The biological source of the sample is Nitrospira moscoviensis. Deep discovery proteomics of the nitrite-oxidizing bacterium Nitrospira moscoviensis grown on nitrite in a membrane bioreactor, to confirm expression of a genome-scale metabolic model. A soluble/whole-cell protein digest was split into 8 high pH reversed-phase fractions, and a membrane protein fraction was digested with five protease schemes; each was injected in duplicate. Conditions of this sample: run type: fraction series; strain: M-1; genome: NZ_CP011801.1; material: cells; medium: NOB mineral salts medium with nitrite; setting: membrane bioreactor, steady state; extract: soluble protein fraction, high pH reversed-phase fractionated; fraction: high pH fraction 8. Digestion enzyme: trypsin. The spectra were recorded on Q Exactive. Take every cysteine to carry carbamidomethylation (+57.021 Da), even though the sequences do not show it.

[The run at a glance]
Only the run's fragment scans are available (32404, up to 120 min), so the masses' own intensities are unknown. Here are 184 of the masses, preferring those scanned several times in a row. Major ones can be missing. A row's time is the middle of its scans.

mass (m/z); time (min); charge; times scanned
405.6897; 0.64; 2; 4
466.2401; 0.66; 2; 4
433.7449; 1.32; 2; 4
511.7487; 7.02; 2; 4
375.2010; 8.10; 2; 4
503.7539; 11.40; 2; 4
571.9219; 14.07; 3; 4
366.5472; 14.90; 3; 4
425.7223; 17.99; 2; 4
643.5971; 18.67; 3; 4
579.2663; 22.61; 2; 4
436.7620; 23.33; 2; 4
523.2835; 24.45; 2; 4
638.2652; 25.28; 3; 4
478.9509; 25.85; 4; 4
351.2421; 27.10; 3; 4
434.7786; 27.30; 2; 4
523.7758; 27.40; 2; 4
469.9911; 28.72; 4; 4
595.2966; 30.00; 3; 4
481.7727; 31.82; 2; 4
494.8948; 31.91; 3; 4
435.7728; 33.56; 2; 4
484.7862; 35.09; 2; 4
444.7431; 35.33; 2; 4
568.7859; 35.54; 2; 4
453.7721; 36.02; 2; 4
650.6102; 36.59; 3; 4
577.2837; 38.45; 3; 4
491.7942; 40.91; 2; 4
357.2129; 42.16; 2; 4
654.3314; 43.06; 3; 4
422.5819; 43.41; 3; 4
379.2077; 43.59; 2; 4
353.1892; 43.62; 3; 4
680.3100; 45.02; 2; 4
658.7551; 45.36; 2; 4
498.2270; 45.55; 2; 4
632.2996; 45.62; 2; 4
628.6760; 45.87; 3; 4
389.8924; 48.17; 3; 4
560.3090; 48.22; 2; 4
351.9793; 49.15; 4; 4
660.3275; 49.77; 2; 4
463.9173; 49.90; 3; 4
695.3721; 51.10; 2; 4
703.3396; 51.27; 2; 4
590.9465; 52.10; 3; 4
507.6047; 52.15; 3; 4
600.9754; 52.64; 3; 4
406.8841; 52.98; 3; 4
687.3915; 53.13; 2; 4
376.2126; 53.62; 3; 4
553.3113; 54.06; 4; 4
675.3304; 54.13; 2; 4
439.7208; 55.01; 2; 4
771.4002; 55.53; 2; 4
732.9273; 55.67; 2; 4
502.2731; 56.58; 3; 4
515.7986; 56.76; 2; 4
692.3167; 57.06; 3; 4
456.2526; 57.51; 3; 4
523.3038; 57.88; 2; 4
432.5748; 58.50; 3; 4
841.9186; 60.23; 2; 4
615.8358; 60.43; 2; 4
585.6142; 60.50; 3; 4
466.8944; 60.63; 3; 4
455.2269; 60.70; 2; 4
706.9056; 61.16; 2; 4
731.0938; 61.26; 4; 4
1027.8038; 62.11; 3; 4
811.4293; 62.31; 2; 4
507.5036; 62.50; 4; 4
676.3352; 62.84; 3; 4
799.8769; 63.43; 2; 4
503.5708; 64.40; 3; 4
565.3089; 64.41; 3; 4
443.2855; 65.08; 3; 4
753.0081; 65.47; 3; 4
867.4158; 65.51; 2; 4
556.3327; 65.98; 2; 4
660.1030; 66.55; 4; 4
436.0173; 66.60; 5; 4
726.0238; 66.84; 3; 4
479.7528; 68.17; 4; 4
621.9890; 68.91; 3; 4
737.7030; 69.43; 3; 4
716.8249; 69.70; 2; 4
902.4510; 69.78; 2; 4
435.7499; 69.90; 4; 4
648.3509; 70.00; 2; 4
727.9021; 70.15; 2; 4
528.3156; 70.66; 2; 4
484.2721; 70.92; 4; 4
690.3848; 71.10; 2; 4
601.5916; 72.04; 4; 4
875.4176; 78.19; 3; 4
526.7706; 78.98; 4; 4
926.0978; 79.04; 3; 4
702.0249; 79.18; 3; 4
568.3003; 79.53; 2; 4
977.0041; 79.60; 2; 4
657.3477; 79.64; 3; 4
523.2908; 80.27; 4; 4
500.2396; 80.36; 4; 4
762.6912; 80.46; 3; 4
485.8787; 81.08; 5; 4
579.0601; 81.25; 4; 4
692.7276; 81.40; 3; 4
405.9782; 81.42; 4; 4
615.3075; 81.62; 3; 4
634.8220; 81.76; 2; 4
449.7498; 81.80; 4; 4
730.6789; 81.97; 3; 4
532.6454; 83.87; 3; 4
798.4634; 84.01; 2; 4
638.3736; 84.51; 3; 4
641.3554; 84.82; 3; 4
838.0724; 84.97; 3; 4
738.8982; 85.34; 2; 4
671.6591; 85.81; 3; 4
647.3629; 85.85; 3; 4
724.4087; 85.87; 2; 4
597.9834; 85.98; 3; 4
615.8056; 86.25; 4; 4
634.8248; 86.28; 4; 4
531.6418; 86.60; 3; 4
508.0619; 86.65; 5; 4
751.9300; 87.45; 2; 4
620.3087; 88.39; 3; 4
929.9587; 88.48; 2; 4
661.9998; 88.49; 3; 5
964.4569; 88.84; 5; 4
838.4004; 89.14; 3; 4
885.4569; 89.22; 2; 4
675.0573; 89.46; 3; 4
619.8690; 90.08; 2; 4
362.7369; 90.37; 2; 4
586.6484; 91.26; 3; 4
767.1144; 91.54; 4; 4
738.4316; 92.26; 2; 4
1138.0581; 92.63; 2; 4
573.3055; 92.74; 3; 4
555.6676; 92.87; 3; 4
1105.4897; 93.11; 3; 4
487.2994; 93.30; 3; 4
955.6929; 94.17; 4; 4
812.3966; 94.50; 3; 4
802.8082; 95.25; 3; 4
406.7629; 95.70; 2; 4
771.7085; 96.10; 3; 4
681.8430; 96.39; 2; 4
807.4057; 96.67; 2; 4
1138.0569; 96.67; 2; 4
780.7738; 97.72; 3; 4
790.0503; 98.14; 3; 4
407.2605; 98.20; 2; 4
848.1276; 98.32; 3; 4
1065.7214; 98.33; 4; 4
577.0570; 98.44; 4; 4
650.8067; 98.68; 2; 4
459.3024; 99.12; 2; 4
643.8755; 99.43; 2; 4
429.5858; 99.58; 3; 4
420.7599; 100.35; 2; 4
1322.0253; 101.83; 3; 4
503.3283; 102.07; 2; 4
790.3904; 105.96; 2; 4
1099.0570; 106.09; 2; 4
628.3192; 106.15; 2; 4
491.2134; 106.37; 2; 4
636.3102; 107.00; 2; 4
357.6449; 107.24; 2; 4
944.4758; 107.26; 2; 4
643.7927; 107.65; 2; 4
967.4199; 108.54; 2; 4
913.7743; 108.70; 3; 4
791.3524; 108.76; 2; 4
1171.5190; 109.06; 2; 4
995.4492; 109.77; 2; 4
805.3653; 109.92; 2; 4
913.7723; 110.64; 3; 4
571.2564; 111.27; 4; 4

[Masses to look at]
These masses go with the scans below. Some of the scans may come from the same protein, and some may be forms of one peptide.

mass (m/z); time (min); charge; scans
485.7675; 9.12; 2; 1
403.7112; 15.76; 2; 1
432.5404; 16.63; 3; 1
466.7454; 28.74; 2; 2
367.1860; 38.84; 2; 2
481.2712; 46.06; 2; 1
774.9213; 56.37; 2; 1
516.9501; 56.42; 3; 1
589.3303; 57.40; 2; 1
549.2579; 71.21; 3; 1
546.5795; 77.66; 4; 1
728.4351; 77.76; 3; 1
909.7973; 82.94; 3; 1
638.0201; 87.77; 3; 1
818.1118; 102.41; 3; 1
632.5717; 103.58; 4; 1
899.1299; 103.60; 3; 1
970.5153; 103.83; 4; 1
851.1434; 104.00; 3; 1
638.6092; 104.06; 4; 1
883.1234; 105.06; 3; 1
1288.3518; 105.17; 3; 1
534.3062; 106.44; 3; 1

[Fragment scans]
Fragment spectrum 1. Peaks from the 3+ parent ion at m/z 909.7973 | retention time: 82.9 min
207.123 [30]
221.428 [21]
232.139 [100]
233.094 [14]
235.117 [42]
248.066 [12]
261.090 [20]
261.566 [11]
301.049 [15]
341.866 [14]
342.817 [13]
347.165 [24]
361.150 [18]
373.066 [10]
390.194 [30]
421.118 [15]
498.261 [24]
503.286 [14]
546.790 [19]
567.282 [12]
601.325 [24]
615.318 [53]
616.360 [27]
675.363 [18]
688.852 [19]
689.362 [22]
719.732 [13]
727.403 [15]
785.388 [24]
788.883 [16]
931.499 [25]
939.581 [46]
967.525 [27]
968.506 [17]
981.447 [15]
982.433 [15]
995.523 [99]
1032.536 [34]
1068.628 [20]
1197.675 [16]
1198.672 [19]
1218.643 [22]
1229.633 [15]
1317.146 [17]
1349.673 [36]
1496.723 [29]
Rank 1: SSSQRPAAPLPHFMSVTGFGPLLN[Deamidated]GR isolated at M+2
Confidence in the match: 55%
Source protein: Putative HAD-like hydrolase, purine nucleotidase (NITMOv2_4584, A0A0K2GK28), if the peptide is right
Marked peaks:
mz,ion
207.12,PH-28 internal
232.14,y2
235.12,PH internal
347.17,y3
498.26,b10(2+)
546.79,b11(2+)
615.32,b12(2+)
688.85,b13(2+)
727.40,y7
785.39,b8
788.88,b15-18(2+)
931.50,y9
967.53,a10
995.52,b10
1032.54,y10
1218.64,y12
1229.63,b12
1349.67,y13
1496.72,y14

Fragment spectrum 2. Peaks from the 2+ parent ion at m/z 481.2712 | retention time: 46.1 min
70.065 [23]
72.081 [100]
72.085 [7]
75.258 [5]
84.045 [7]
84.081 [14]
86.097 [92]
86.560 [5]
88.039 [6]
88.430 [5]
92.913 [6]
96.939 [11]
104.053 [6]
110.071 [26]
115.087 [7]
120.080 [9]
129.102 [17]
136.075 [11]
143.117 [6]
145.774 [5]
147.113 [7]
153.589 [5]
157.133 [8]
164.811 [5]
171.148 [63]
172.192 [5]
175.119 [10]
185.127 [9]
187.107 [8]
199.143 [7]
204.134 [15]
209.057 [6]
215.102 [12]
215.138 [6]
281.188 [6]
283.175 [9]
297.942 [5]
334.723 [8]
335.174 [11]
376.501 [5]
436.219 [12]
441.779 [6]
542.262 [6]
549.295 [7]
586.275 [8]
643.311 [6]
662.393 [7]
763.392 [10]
Rank 1: VVDVLTMGK
Confidence in the match: 99%
Source protein: UDP-N-acetylglucosamine 1-carboxyvinyltransferase (murA, A0A0K2G8H1)
Marked peaks:
mz,ion
72.08,immonium V
84.08,immonium K-17
86.10,immonium L/I
88.04,immonium D
104.05,immonium M
129.10,y1-18
147.11,y1
171.15,a2
187.11,y2-17
199.14,b2
204.13,y2
215.10,VD internal
215.14,LT internal
335.17,y3
436.22,y4
763.39,y7

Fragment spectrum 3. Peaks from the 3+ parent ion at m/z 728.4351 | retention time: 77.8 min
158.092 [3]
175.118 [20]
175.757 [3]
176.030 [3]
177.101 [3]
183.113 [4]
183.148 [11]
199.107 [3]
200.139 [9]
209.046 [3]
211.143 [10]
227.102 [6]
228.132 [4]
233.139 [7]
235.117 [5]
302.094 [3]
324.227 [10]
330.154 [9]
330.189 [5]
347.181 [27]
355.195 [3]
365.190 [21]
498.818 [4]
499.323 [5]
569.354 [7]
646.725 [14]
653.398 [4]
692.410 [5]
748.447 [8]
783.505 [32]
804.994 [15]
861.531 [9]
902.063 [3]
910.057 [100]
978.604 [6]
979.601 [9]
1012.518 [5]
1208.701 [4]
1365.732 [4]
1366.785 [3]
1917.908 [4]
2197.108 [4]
Rank 1: NLHPILISAVERPLIASALR
Confidence in the match: 90%
Source protein: DNA binding HTH domain-containing protein (NITMOv2_0331, A0A0K2G7C4)
Marked peaks:
mz,ion
158.09,y1-17
175.12,y1
183.15,PI-28 internal
200.14,a2
211.14,PI internal
228.13,b2
235.12,HP internal
324.23,PIL internal
347.18,b3-18
365.19,b3
498.82,y9(2+)
499.32,y9(2+)+i
748.45,y14(2+)
804.99,y15(2+)
861.53,y16(2+)
910.06,y17(2+)
979.60,y9-17

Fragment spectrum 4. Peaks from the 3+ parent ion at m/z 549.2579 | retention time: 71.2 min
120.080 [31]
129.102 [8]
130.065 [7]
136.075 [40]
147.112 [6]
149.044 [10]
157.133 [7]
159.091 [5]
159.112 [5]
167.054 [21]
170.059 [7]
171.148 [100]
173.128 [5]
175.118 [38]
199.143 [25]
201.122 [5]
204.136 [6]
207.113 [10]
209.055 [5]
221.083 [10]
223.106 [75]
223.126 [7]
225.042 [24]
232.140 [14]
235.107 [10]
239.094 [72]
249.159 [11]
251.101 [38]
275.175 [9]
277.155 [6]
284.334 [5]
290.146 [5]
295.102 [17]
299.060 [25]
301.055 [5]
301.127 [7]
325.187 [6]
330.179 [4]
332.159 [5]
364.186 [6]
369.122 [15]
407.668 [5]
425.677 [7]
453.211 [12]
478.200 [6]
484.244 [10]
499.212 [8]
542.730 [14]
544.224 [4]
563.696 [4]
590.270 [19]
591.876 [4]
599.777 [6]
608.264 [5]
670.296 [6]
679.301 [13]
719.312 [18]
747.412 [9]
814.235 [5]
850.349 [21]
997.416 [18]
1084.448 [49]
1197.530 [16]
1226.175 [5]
Rank 1: VVSYISFMEHYDR
Confidence in the match: 99%
Source protein: ABC-type transport system, permease component (NITMOv2_1174, A0A0K2G9I9)
Marked peaks:
mz,ion
120.08,immonium F
136.08,immonium Y
171.15,a2
173.13,IS-28 internal
175.12,y1
199.14,b2
201.12,IS internal
207.11,SF-28 internal
223.11,SY-28 internal
235.11,SF internal
249.16,YI-28 internal
251.10,SY internal
277.16,YI internal
290.15,y2
301.13,HY internal
364.19,SYI internal
425.68,y6(2+)
453.21,y3
499.21,y7(2+)
542.73,y8(2+)
590.27,y4
719.31,y5
850.35,y6
997.42,y7
1084.45,y8
1197.53,y9

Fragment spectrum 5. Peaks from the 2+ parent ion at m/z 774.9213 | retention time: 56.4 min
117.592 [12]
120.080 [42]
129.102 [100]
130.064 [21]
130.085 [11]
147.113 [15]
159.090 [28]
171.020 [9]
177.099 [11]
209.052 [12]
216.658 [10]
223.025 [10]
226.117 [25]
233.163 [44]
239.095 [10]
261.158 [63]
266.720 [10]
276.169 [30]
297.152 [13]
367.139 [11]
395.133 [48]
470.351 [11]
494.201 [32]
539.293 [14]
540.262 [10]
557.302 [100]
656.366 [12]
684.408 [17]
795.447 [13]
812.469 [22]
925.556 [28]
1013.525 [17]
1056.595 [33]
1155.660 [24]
Rank 1: LFFKEDIVPAGANK
Confidence in the match: 90%
Source protein: NADH-quinone oxidoreductase subunit H (nuoH, A0A0K2G7P7)
Marked peaks:
mz,ion
120.08,immonium F
129.10,y1-18
130.09,y1-17
147.11,y1
226.12,PAG internal
233.16,a2
261.16,b2
297.15,PAGA internal
557.30,y6
656.37,y7
1013.53,y10

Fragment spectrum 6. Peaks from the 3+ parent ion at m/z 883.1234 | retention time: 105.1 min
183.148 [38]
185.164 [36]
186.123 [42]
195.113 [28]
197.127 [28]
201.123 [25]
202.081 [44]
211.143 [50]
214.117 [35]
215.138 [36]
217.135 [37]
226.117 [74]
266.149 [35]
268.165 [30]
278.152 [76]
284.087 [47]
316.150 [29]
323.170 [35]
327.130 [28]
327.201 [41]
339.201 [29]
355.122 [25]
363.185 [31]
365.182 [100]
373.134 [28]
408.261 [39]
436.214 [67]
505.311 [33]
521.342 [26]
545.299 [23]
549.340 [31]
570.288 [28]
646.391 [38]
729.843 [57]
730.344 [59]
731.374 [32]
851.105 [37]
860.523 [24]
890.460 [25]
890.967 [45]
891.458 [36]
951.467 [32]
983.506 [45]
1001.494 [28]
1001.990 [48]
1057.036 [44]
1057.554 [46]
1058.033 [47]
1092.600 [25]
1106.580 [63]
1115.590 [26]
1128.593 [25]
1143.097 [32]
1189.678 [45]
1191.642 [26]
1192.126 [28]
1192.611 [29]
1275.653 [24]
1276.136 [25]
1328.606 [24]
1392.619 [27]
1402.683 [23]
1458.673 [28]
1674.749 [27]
Rank 1: PPAGPLITLLTDFGDRDWFVASMK
Confidence in the match: 99%
Source protein: Adenosyl-chloride synthase (NITMOv2_3319, A0A0K2GGF8)
Marked peaks:
mz,ion
195.11,b2
226.12,PAG internal
266.15,b3
268.17,GPL internal
278.15,y2
323.17,b4
339.20,AGPL internal
365.18,y3
549.34,PAGPLI internal
570.29,y9(2+)
646.39,b7
729.84,y12(2+)
730.34,y12(2+)+i
860.52,b9
890.46,b17(2+)
890.97,b17(2+)+i
983.51,b18(2+)
1001.49,y17(2+)
1001.99,y17(2+)+i
1057.04,b19(2+)
1058.03,y18(2+)
1106.58,b20(2+)
1189.68,b12
1275.65,y23(2+)
1458.67,y12
1674.75,y14

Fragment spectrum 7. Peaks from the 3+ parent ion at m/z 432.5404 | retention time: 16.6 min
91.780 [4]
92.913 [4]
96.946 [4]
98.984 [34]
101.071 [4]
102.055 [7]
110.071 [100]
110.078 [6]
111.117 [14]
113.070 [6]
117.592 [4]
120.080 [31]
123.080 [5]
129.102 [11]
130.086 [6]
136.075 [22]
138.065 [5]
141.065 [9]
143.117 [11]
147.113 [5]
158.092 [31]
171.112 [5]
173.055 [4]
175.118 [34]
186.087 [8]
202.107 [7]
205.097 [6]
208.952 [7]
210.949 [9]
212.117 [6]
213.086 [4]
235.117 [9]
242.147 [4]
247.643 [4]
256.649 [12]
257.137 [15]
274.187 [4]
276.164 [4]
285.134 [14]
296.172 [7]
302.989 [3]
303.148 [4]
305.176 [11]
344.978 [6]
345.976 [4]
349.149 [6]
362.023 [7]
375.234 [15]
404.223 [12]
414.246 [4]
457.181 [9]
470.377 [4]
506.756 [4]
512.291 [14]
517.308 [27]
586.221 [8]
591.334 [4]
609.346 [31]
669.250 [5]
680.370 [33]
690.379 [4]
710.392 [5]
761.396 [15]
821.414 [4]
Rank 1: HFGDETPHTVR
Confidence in the match: 99%
Source protein: DUF4136 domain-containing protein (NITMOv2_0893, A0A0K2G8P2)
Marked peaks:
mz,ion
102.06,immonium E
110.07,immonium H
120.08,immonium F
158.09,y1-17
173.06,GD internal
175.12,y1
205.10,FG internal
235.12,PH internal
247.64,y4-18(2+)
256.65,y4(2+)
257.14,a2
274.19,y2
285.13,b2
296.17,y5-18(2+)
305.18,y5(2+)
375.23,y3
457.18,b4
512.29,y4
586.22,b5
591.33,y5-18
609.35,y5
710.39,y6

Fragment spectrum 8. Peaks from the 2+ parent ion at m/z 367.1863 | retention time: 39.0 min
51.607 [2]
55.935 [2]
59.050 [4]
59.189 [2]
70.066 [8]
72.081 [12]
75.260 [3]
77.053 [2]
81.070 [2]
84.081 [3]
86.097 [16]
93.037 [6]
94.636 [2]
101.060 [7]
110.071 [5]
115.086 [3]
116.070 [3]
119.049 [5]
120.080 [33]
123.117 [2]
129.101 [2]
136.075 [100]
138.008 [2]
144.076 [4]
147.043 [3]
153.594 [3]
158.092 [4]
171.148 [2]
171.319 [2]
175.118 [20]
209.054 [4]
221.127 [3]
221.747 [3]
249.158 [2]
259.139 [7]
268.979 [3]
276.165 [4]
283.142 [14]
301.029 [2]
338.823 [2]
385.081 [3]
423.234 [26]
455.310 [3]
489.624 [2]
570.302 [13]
Rank 1: unknown

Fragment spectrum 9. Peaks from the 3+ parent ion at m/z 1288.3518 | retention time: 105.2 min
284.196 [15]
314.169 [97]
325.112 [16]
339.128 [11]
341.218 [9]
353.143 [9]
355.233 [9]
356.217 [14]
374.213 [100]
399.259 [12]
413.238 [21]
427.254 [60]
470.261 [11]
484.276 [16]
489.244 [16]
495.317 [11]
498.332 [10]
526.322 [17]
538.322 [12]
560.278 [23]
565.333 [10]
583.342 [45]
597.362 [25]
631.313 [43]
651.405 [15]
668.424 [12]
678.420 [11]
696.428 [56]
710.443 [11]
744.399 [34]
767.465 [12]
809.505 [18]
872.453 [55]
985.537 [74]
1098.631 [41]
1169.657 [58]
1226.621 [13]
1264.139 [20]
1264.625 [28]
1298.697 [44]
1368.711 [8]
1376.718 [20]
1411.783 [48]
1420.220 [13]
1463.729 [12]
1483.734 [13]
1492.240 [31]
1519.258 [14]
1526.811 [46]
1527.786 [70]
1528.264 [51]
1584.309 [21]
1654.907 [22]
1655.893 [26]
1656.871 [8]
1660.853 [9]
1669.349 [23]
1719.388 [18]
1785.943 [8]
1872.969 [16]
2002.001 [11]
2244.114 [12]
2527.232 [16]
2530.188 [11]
Rank 1: ALELVGLLAGSSPKPADEIESMKDLEALLQLAADAQR
Confidence in the match: 99%
Source protein: Uncharacterized protein (NITMOv2_4574, A0A0K2GK18)
Marked peaks:
mz,ion
284.20,GLL internal
314.17,b3
355.23,LLQ internal
356.22,LEL internal
374.21,y3
399.26,a4
427.25,b4
484.28,y9-18(2+)
489.24,y4
526.32,b5
560.28,y5
565.33,b6-18
583.34,b6
631.31,y6
678.42,b7-18
696.43,b7
744.40,y7
809.51,b8
872.45,y8
985.54,y9
1098.63,y10
1169.66,y11
1226.62,b24(2+)
1264.14,y23(2+)
1298.70,y12
1376.72,y25(2+)
1411.78,y13
1420.22,y26(2+)
1463.73,y27(2+)
1483.73,y28-17(2+)
1492.24,y28(2+)
1519.26,y29-17(2+)
1526.81,y14
1527.79,y29(2+)
1584.31,y30(2+)
1654.91,y15
1660.85,y32-17(2+)
1669.35,y32(2+)
1785.94,y16
1872.97,y17
2002.00,y18
2244.11,y20
2527.23,y23

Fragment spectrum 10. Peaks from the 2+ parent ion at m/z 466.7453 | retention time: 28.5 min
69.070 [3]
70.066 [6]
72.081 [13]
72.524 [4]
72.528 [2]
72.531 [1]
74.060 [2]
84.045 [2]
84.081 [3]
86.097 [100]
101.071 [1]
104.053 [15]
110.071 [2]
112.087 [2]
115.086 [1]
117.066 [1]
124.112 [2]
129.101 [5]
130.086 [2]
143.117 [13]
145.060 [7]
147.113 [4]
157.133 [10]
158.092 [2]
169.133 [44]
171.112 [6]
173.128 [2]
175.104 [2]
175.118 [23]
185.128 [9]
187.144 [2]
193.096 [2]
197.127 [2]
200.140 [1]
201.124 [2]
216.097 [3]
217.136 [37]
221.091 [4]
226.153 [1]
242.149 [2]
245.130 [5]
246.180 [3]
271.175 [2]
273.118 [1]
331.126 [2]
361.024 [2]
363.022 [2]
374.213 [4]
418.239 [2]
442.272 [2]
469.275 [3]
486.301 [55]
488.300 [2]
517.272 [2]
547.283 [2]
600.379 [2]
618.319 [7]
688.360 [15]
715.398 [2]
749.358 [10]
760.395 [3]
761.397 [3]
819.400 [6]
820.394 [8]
Rank 1: no reliable match

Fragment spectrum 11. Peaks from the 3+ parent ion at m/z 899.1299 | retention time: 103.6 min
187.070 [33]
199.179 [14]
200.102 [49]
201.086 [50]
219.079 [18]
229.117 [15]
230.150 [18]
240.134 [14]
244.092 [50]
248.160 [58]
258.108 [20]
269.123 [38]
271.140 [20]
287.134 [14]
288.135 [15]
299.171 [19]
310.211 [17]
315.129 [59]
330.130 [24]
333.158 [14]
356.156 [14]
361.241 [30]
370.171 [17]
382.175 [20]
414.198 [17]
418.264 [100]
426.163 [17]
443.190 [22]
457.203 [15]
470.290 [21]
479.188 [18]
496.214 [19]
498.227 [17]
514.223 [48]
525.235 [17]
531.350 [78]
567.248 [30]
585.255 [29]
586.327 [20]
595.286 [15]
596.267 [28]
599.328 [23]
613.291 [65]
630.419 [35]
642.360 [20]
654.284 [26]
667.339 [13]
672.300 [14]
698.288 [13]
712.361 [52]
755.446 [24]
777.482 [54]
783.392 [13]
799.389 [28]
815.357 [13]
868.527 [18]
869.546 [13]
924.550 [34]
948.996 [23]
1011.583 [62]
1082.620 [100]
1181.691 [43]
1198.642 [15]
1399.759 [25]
Rank 1: GGEAQAVVSPGNTGASMVASFFVLGLTK
Confidence in the match: 99%
Source protein: Phosphate acyltransferase (plsX, A0A0K2G901)
Marked peaks:
mz,ion
187.07,GE internal
200.10,AQ internal
201.09,EA internal
219.08,SM internal
230.15,y2-18
244.09,b3
248.16,y2
258.11,GEA internal
269.12,PGN internal
271.14,AQA internal
287.13,a4
299.17,QAV internal
315.13,b4
356.16,SPGN internal
361.24,y3
370.17,PGNT internal
382.18,SFF internal
418.26,y4
426.16,b5-17
443.19,b5
496.21,b6-18
498.23,PGNTGA internal
514.22,b6
531.35,y5
595.29,b7-18
596.27,b7-17
613.29,b7
630.42,y6
712.36,b8
777.48,y7
799.39,b9
924.55,y8
949.00,y19(2+)
1011.58,y9
1082.62,y10
1181.69,y11
1399.76,y13

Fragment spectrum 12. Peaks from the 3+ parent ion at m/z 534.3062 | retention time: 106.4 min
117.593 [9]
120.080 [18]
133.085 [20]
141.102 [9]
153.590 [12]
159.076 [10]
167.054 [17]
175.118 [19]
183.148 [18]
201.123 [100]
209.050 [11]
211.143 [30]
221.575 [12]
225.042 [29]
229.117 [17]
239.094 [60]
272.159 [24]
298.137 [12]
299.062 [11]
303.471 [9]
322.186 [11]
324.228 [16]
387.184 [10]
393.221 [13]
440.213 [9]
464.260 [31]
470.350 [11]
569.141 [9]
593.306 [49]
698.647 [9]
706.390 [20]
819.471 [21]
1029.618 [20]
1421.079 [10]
Rank 1: DLSALAPLLIEAAFR isolated at M+1
Confidence in the match: 99%
Source protein: DUF4136 domain-containing protein (NITMOv2_0893, A0A0K2G8P2)
Marked peaks:
mz,ion
120.08,immonium F
159.08,SA internal
175.12,y1
183.15,PL-28 internal
201.12,a2
211.14,PL internal
229.12,b2
272.16,LSA internal
298.14,b3-18
322.19,y2
324.23,PLL internal
387.18,b4
393.22,y3
464.26,y4
593.31,y5
706.39,y6
819.47,y7
1029.62,y9

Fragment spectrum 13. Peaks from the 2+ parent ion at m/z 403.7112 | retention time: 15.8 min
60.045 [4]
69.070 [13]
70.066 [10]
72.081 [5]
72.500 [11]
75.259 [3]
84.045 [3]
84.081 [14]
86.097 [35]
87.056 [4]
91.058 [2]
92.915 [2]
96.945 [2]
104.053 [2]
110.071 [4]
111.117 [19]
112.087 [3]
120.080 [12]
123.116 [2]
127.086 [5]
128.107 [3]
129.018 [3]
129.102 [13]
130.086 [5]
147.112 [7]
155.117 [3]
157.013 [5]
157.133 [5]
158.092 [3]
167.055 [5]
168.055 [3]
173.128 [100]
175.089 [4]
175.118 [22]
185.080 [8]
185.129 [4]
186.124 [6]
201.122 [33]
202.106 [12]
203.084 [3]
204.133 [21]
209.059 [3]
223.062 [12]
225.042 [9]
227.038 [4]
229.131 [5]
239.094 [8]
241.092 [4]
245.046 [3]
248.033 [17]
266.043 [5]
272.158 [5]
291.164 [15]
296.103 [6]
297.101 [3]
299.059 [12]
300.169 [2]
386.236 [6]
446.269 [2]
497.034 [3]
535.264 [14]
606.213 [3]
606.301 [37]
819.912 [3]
Rank 1: SLAMSAAR
Confidence in the match: 90%
Source protein: Uncharacterized protein (NITMOv2_4574, A0A0K2GK18)
Marked peaks:
mz,ion
60.05,a1
86.10,immonium L/I
104.05,immonium M
112.09,immonium R-17
157.13,LA-28 internal
158.09,y1-17
173.13,a2
175.09,AM-28 internal
175.12,y1
185.13,LA internal
201.12,b2
203.08,AM internal
229.13,y2-17
272.16,b3
300.17,y3-17
535.26,y5
606.30,y6

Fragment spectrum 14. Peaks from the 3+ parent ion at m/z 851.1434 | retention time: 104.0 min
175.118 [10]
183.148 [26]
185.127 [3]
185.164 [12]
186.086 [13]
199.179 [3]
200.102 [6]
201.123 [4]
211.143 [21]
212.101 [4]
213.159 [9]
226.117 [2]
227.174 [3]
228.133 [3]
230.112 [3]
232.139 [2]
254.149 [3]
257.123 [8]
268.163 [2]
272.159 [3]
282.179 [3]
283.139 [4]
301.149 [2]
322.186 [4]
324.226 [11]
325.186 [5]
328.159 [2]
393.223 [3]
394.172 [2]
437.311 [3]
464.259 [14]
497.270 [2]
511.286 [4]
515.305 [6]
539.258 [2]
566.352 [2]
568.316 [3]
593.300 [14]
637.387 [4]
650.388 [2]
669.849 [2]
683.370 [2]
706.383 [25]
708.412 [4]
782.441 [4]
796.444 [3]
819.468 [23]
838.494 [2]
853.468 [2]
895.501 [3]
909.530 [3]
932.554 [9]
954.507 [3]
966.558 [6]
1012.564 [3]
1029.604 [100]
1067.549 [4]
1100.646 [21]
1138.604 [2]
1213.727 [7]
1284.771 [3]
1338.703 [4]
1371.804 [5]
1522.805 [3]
Rank 1: GQAQTAGPIKDLSALAPLLIEAAFR
Confidence in the match: 99%
Source protein: DUF4136 domain-containing protein (NITMOv2_0893, A0A0K2G8P2)
Marked peaks:
mz,ion
175.12,y1
183.15,PI-28 internal
185.13,AL internal
186.09,b2
199.18,LL-28 internal
200.10,QA internal
201.12,LS internal
211.14,PI internal
212.10,QT-18 internal
226.12,AGP internal
227.17,LL internal
230.11,QT internal
254.15,LSA-18 internal
257.12,b3
268.16,GPI internal
272.16,LSA internal
282.18,LAP internal
283.14,AQT-18 internal
301.15,AQT internal
322.19,y2
324.23,PLL internal
328.16,QAQ internal
393.22,y3
437.31,PLLI internal
464.26,y4
515.31,y9(2+)
539.26,b6-18
566.35,PLLIE internal
593.30,y5
637.39,PLLIEA internal
669.85,b14(2+)
706.38,y6
819.47,y7
932.55,y8
1029.60,y9
1067.55,b11
1100.65,y10
1213.73,y11
1284.77,y12
1338.70,b14
1371.80,y13
1522.81,b16

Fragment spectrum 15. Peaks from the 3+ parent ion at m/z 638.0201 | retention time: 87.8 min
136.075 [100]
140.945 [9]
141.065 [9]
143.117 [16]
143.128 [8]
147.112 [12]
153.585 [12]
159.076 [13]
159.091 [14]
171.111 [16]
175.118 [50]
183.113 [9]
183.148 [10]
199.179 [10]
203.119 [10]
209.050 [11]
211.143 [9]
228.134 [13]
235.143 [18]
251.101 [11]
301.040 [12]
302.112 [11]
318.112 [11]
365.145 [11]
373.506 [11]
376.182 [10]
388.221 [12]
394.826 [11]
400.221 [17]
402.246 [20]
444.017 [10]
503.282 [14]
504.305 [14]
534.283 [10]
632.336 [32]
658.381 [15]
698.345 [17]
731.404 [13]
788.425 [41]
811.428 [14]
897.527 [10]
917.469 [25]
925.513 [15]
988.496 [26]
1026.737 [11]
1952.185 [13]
Rank 1: ASAGLIVAGLAAEGVTEVQR
Confidence in the match: 90%
Source protein: UDP-N-acetylglucosamine 1-carboxyvinyltransferase (murA, A0A0K2G8H1)
Marked peaks:
mz,ion
141.07,b2-18
159.08,b2
175.12,y1
228.13,VAG internal
400.22,b5
402.25,y3
632.34,y5
731.40,y6
788.43,y7
917.47,y8
988.50,y9

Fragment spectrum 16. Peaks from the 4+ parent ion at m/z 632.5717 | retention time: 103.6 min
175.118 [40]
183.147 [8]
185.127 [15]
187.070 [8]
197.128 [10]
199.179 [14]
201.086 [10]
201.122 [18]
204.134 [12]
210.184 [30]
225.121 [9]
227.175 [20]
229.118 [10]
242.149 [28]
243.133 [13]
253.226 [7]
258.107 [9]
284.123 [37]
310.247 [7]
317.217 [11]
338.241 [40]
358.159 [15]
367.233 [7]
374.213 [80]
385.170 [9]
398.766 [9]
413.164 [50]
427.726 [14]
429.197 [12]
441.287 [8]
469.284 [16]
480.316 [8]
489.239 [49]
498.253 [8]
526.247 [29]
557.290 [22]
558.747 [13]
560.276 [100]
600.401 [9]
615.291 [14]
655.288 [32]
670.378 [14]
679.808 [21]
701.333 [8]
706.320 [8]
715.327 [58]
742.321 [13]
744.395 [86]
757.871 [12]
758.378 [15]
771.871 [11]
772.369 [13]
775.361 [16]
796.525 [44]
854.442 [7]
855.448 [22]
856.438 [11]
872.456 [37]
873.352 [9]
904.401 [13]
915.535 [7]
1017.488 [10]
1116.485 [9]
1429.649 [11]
Relative to scan 9, the neutral mass is about 1335.78 Da lighter. Recurring here: scan 9's y3, y4, y5, y7 and y8. Shifted by that mass, divided by the ion's charge: scan 9's b24(2+) to 558.75 (b10(2+) here).
Rank 1: PADEIESMKDLEALLQLAADAQR
Confidence in the match: 99%
Source protein: Uncharacterized protein (NITMOv2_4574, A0A0K2GK18)
Marked peaks:
mz,ion
175.12,y1
185.13,AL internal
187.07,AD internal
199.18,LL-28 internal
201.09,EA internal
201.12,DL-28 internal
225.12,EI-18 internal
227.18,LL internal
229.12,DL internal
242.15,LQ internal
243.13,EI internal
258.11,AAD internal
284.12,b3
358.16,DEI internal
374.21,y3
385.17,a4
413.16,b4
427.73,y8-18(2+)
429.20,ADEI internal
489.24,y4
498.25,a5
526.25,b5
558.75,b10(2+)
560.28,y5
615.29,b11(2+)
655.29,b6
679.81,b12(2+)
706.32,b13-18(2+)
715.33,b13(2+)
742.32,b7
744.40,y7
771.87,b14(2+)
772.37,b14(2+)+i
854.44,y8-18
872.46,y8
873.35,b8
1116.49,b10
1429.65,b13

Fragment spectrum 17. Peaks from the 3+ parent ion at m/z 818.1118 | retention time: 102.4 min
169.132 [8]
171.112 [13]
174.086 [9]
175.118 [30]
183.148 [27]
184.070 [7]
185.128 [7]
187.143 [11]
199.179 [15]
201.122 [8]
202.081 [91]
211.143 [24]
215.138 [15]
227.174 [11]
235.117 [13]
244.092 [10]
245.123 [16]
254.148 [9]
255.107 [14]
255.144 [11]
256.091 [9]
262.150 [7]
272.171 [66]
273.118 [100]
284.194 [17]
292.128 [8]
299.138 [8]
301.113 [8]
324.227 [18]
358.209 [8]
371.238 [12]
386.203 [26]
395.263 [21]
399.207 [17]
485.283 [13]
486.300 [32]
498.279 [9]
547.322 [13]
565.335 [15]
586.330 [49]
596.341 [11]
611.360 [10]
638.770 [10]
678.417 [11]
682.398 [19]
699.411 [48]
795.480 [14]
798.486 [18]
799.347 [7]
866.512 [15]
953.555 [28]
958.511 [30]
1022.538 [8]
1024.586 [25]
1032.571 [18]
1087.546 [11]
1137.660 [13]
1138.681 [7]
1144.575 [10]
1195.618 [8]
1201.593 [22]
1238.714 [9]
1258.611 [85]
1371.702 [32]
Rank 1: NSALPILASTILGGGECVITNVPR
Confidence in the match: 99%
Source protein: UDP-N-acetylglucosamine 1-carboxyvinyltransferase (murA, A0A0K2G8H1)
Marked peaks:
mz,ion
171.11,LG internal
174.09,a2
175.12,y1
183.15,LP-28 internal
184.07,b2-18
185.13,AL internal
187.14,TI-28 internal
199.18,IL-28 internal
202.08,b2
211.14,LP internal
215.14,TI internal
227.17,IL internal
244.09,GGE internal
245.12,a3
255.11,b3-18
255.14,y2-17
256.09,b3-17
272.17,y2
273.12,b3
284.19,ILG internal
301.11,GGGE internal
324.23,LPI internal
358.21,a4
371.24,y3
386.20,b4
395.26,ALPI internal
485.28,y4
586.33,y5
596.34,b6
699.41,y6
798.49,y7
958.51,y8
1087.55,y9
1144.58,y10
1201.59,y11
1258.61,y12
1371.70,y13

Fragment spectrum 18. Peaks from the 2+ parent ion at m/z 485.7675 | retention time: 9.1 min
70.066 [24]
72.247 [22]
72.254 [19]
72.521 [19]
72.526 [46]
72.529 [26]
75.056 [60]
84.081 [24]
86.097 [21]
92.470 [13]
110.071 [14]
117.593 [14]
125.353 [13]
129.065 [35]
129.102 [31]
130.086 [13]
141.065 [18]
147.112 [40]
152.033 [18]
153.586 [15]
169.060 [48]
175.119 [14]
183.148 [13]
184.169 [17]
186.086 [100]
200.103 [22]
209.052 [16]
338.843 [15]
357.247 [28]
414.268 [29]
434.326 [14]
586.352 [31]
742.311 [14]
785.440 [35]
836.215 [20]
Rank 1: GQAQTAGPIK
Confidence in the match: 99%
Source protein: DUF4136 domain-containing protein (NITMOv2_0893, A0A0K2G8P2)
Marked peaks:
mz,ion
70.07,immonium P
84.08,immonium K-17
86.10,immonium L/I
129.07,AG internal
129.10,y1-18
130.09,y1-17
147.11,y1
169.06,b2-17
186.09,b2
200.10,QA internal
357.25,y3
414.27,y4
586.35,y6
785.44,y8

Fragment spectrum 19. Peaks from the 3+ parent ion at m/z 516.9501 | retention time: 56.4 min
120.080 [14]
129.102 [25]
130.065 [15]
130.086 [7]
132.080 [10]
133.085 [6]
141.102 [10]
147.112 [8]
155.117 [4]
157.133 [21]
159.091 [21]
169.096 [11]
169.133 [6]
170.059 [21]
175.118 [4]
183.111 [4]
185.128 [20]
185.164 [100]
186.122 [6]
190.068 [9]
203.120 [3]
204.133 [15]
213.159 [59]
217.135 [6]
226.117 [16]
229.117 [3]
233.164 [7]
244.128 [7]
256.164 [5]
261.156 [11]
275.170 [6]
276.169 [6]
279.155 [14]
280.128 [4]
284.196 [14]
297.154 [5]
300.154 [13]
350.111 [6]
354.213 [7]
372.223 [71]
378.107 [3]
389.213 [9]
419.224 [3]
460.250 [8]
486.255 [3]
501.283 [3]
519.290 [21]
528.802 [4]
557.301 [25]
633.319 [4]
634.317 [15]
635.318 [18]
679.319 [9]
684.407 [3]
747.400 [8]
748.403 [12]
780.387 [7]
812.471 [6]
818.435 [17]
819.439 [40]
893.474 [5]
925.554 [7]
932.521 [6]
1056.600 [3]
Same neutral mass as scan 5, in a different charge state and at about the same time. Shared peaks include that scan's b2, y1 and y6.
Rank 1: LFFKEDIVPAGANK
Confidence in the match: 99%
Source protein: NADH-quinone oxidoreductase subunit H (nuoH, A0A0K2G7P7)
Marked peaks:
mz,ion
120.08,immonium F
129.10,y1-18
130.09,y1-17
147.11,y1
233.16,a2
244.13,y2-17
261.16,b2
279.16,y6(2+)
389.21,y4
460.25,y5
519.29,b4-17
557.30,y6
780.39,b6
893.47,b7
Probably mixed in: VLAIDFPAGK/2 at m/z 515.80, with y2 204.13, b2 213.16, y3 275.17, b3 284.20, y4 372.22, y6 634.32, y7 747.40, y8 818.44

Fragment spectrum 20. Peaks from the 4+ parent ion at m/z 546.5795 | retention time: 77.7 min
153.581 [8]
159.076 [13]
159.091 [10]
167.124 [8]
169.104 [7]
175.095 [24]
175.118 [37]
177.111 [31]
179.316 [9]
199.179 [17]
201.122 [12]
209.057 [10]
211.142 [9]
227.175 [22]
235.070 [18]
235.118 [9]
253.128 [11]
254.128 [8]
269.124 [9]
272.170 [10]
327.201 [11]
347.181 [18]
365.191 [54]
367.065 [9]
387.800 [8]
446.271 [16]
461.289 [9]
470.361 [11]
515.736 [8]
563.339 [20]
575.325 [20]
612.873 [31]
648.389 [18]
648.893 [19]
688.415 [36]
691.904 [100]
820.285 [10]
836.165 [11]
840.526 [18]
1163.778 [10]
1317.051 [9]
Rank 1: NLHPILISAVERPLIASALR
Confidence in the match: 99%
Source protein: DNA binding HTH domain-containing protein (NITMOv2_0331, A0A0K2G7C4)
Marked peaks:
mz,ion
159.08,SA internal
175.12,y1
199.18,IL-28 internal
201.12,IS internal
211.14,PI internal
227.18,IL internal
235.12,HP internal
347.18,b3-18
365.19,b3
446.27,y4
563.34,y10(2+)
575.33,b5
612.87,y11(2+)
648.39,y12(2+)
648.89,y12(2+)+i
688.42,b6
691.90,y13(2+)
840.53,y8

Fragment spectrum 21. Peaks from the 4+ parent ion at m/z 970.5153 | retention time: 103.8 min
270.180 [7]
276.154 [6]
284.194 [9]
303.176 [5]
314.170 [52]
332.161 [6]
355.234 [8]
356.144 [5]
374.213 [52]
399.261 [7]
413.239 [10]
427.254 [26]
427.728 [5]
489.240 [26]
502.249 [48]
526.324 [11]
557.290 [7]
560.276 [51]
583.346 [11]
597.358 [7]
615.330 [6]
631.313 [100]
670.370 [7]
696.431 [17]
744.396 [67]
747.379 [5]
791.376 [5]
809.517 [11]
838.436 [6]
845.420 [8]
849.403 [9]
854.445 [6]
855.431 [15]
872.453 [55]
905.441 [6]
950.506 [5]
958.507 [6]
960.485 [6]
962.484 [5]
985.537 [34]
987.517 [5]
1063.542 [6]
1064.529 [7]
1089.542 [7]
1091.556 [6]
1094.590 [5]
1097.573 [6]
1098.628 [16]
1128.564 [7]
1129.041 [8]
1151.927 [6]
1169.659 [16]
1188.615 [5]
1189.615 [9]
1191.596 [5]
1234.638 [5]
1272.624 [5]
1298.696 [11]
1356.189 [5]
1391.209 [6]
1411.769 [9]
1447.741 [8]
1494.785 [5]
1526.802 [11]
Relative to scan 9, the neutral mass is about 16.00 Da heavier. Recurring here: scan 9's y7, y8, y9, y10, y11, y12, y13 and y14. Shifted by that mass, divided by the ion's charge: that scan's b24(2+) to 1234.64.
Rank 1: ALELVGLLAGSSPKPADEIESM[Oxidation]KDLEALLQLAADAQR
Confidence in the match: 99%
Source protein: Uncharacterized protein (NITMOv2_4574, A0A0K2GK18)
Marked peaks:
mz,ion
270.18,LVG internal
284.19,GLL internal
303.18,y2
314.17,b3
355.23,LLQ internal
374.21,y3
399.26,a4
427.25,b4
427.73,y8-18(2+)
489.24,y4
526.32,b5
560.28,y5
583.35,b6
631.31,y6
696.43,b7
744.40,y7
809.52,b8
854.45,y8-18
855.43,y8-17
872.45,y8
985.54,y9
987.52,b20-17(2+)
1098.63,y10
1169.66,y11
1234.64,b24(2+)
1298.70,y12
1391.21,b27(2+)
1411.77,y13
1447.74,b28(2+)
1526.80,y14

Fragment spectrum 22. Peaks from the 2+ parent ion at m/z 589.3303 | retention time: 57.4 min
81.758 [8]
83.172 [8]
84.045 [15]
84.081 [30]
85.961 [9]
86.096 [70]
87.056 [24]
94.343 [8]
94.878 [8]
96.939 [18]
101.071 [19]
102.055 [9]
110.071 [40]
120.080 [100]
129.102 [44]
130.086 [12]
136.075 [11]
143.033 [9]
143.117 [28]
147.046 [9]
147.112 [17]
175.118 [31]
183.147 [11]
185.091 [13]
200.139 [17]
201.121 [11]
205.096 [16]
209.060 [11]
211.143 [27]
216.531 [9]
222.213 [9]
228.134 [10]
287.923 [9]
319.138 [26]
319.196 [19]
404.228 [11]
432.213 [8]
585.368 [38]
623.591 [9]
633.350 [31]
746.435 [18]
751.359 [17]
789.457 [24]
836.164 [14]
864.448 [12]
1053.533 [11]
Rank 1: FGNLISNITAK
Confidence in the match: 99%
Source protein: Adenosyl-chloride synthase (NITMOv2_3319, A0A0K2GGF8)
Marked peaks:
mz,ion
84.08,immonium K-17
86.10,immonium L/I
87.06,immonium N
120.08,immonium F
129.10,y1-18
130.09,y1-17
147.11,y1
200.14,y2-18
201.12,y2-17
205.10,b2
319.14,b3
319.20,y3
633.35,y6
746.44,y7

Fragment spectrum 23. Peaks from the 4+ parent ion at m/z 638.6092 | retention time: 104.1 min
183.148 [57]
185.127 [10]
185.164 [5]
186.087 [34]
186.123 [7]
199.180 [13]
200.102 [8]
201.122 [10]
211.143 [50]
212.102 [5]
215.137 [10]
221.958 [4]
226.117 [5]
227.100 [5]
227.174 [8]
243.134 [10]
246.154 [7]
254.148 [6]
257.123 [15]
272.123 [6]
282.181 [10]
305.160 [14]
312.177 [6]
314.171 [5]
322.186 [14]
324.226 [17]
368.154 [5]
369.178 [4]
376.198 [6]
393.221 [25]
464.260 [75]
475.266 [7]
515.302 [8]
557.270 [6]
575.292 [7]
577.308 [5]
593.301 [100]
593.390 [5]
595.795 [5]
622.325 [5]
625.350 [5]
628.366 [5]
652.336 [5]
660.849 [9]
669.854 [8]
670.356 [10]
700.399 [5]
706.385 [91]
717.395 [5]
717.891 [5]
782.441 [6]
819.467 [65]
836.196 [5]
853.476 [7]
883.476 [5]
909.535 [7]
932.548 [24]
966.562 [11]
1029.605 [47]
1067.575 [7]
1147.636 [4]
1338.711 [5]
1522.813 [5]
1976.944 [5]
The same neutral mass as scan 14, at another charge and at about the same time. Recurring here: scan 14's y3, y4, y5, y6, y7, y8, y9 and y9(2+).
Rank 1: GQAQTAGPIKDLSALAPLLIEAAFR
Confidence in the match: 99%
Source protein: DUF4136 domain-containing protein (NITMOv2_0893, A0A0K2G8P2)
Marked peaks:
mz,ion
183.15,PI-28 internal
185.13,AL internal
186.09,b2
199.18,LL-28 internal
200.10,QA internal
201.12,LS internal
211.14,PI internal
215.14,IE-28 internal
226.12,AGP internal
227.17,LL internal
243.13,IE internal
257.12,b3
272.12,EAA internal
282.18,LAP internal
305.16,y2-17
314.17,IEA internal
322.19,y2
324.23,PLL internal
368.15,b4-17
376.20,y3-17
393.22,y3
464.26,y4
515.30,y9(2+)
557.27,b6
575.29,y5-18
593.30,y5
660.85,b14-18(2+)
669.85,b14(2+)
670.36,b14(2+)+i
706.39,y6
717.40,b15-18(2+)
717.89,b15-18(2+)+i
819.47,y7
932.55,y8
1029.61,y9
1522.81,b16

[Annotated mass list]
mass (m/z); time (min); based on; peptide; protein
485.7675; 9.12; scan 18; GQAQTAGPIK; DUF4136 domain-containing protein (A0A0K2G8P2)
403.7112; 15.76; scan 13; SLAMSAAR; Uncharacterized protein (A0A0K2GK18)
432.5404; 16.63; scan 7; HFGDETPHTVR; DUF4136 domain-containing protein (A0A0K2G8P2)
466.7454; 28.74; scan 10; unknown; -
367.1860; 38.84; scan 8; unknown; -
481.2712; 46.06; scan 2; VVDVLTMGK; murA
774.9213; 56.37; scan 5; LFFKEDIVPAGANK; nuoH
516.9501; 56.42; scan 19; LFFKEDIVPAGANK; nuoH
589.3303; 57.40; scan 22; FGNLISNITAK; Adenosyl-chloride synthase (A0A0K2GGF8)
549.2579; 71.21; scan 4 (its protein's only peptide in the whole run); VVSYISFMEHYDR; ABC-type transport system, permease component (A0A0K2G9I9) (rests on one peptide)
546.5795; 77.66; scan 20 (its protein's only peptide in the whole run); NLHPILISAVERPLIASALR; DNA binding HTH domain-containing protein (A0A0K2G7C4) (rests on one peptide)
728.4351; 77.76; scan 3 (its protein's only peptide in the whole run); NLHPILISAVERPLIASALR; DNA binding HTH domain-containing protein (A0A0K2G7C4) (rests on one peptide)
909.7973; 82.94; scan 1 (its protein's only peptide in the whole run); SSSQRPAAPLPHFMSVTGFGPLLN[Deamidated]GR isolated at M+2 (uncertain); Putative HAD-like hydrolase, purine nucleotidase (A0A0K2GK28), if the peptide is right (rests on one peptide)
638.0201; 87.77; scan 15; ASAGLIVAGLAAEGVTEVQR; murA
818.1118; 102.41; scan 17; NSALPILASTILGGGECVITNVPR; murA
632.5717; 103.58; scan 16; PADEIESMKDLEALLQLAADAQR; Uncharacterized protein (A0A0K2GK18)
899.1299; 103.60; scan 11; GGEAQAVVSPGNTGASMVASFFVLGLTK; plsX
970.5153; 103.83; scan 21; ALELVGLLAGSSPKPADEIESM[Oxidation]KDLEALLQLAADAQR; Uncharacterized protein (A0A0K2GK18)
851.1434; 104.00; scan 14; GQAQTAGPIKDLSALAPLLIEAAFR; DUF4136 domain-containing protein (A0A0K2G8P2)
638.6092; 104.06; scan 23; GQAQTAGPIKDLSALAPLLIEAAFR; DUF4136 domain-containing protein (A0A0K2G8P2)
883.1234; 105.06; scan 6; PPAGPLITLLTDFGDRDWFVASMK; Adenosyl-chloride synthase (A0A0K2GGF8)
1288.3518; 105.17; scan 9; ALELVGLLAGSSPKPADEIESMKDLEALLQLAADAQR; Uncharacterized protein (A0A0K2GK18)
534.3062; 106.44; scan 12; DLSALAPLLIEAAFR isolated at M+1; DUF4136 domain-containing protein (A0A0K2G8P2)

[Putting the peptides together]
- Scans 2, 15 and 17: 3 peptides of UDP-N-acetylglucosamine 1-carboxyvinyltransferase (murA, A0A0K2G8H1). These scans cover residues 23-55 and 371-390 of its 427 residues.
- Scans 6 and 22: 2 peptides of Adenosyl-chloride synthase (NITMOv2_3319, A0A0K2GGF8). These scans cover residues 2-25 and 184-194 of its 266 residues.
- Scans 7, 12, 14, 18 and 23: 4 peptides of DUF4136 domain-containing protein (NITMOv2_0893, A0A0K2G8P2). These scans cover residues 162-197 of its 212 residues.
- Scans 9, 13, 16 and 21: 3 peptides of Uncharacterized protein (NITMOv2_4574, A0A0K2GK18). These scans cover residues 62-98 and 199-206 of its 245 residues.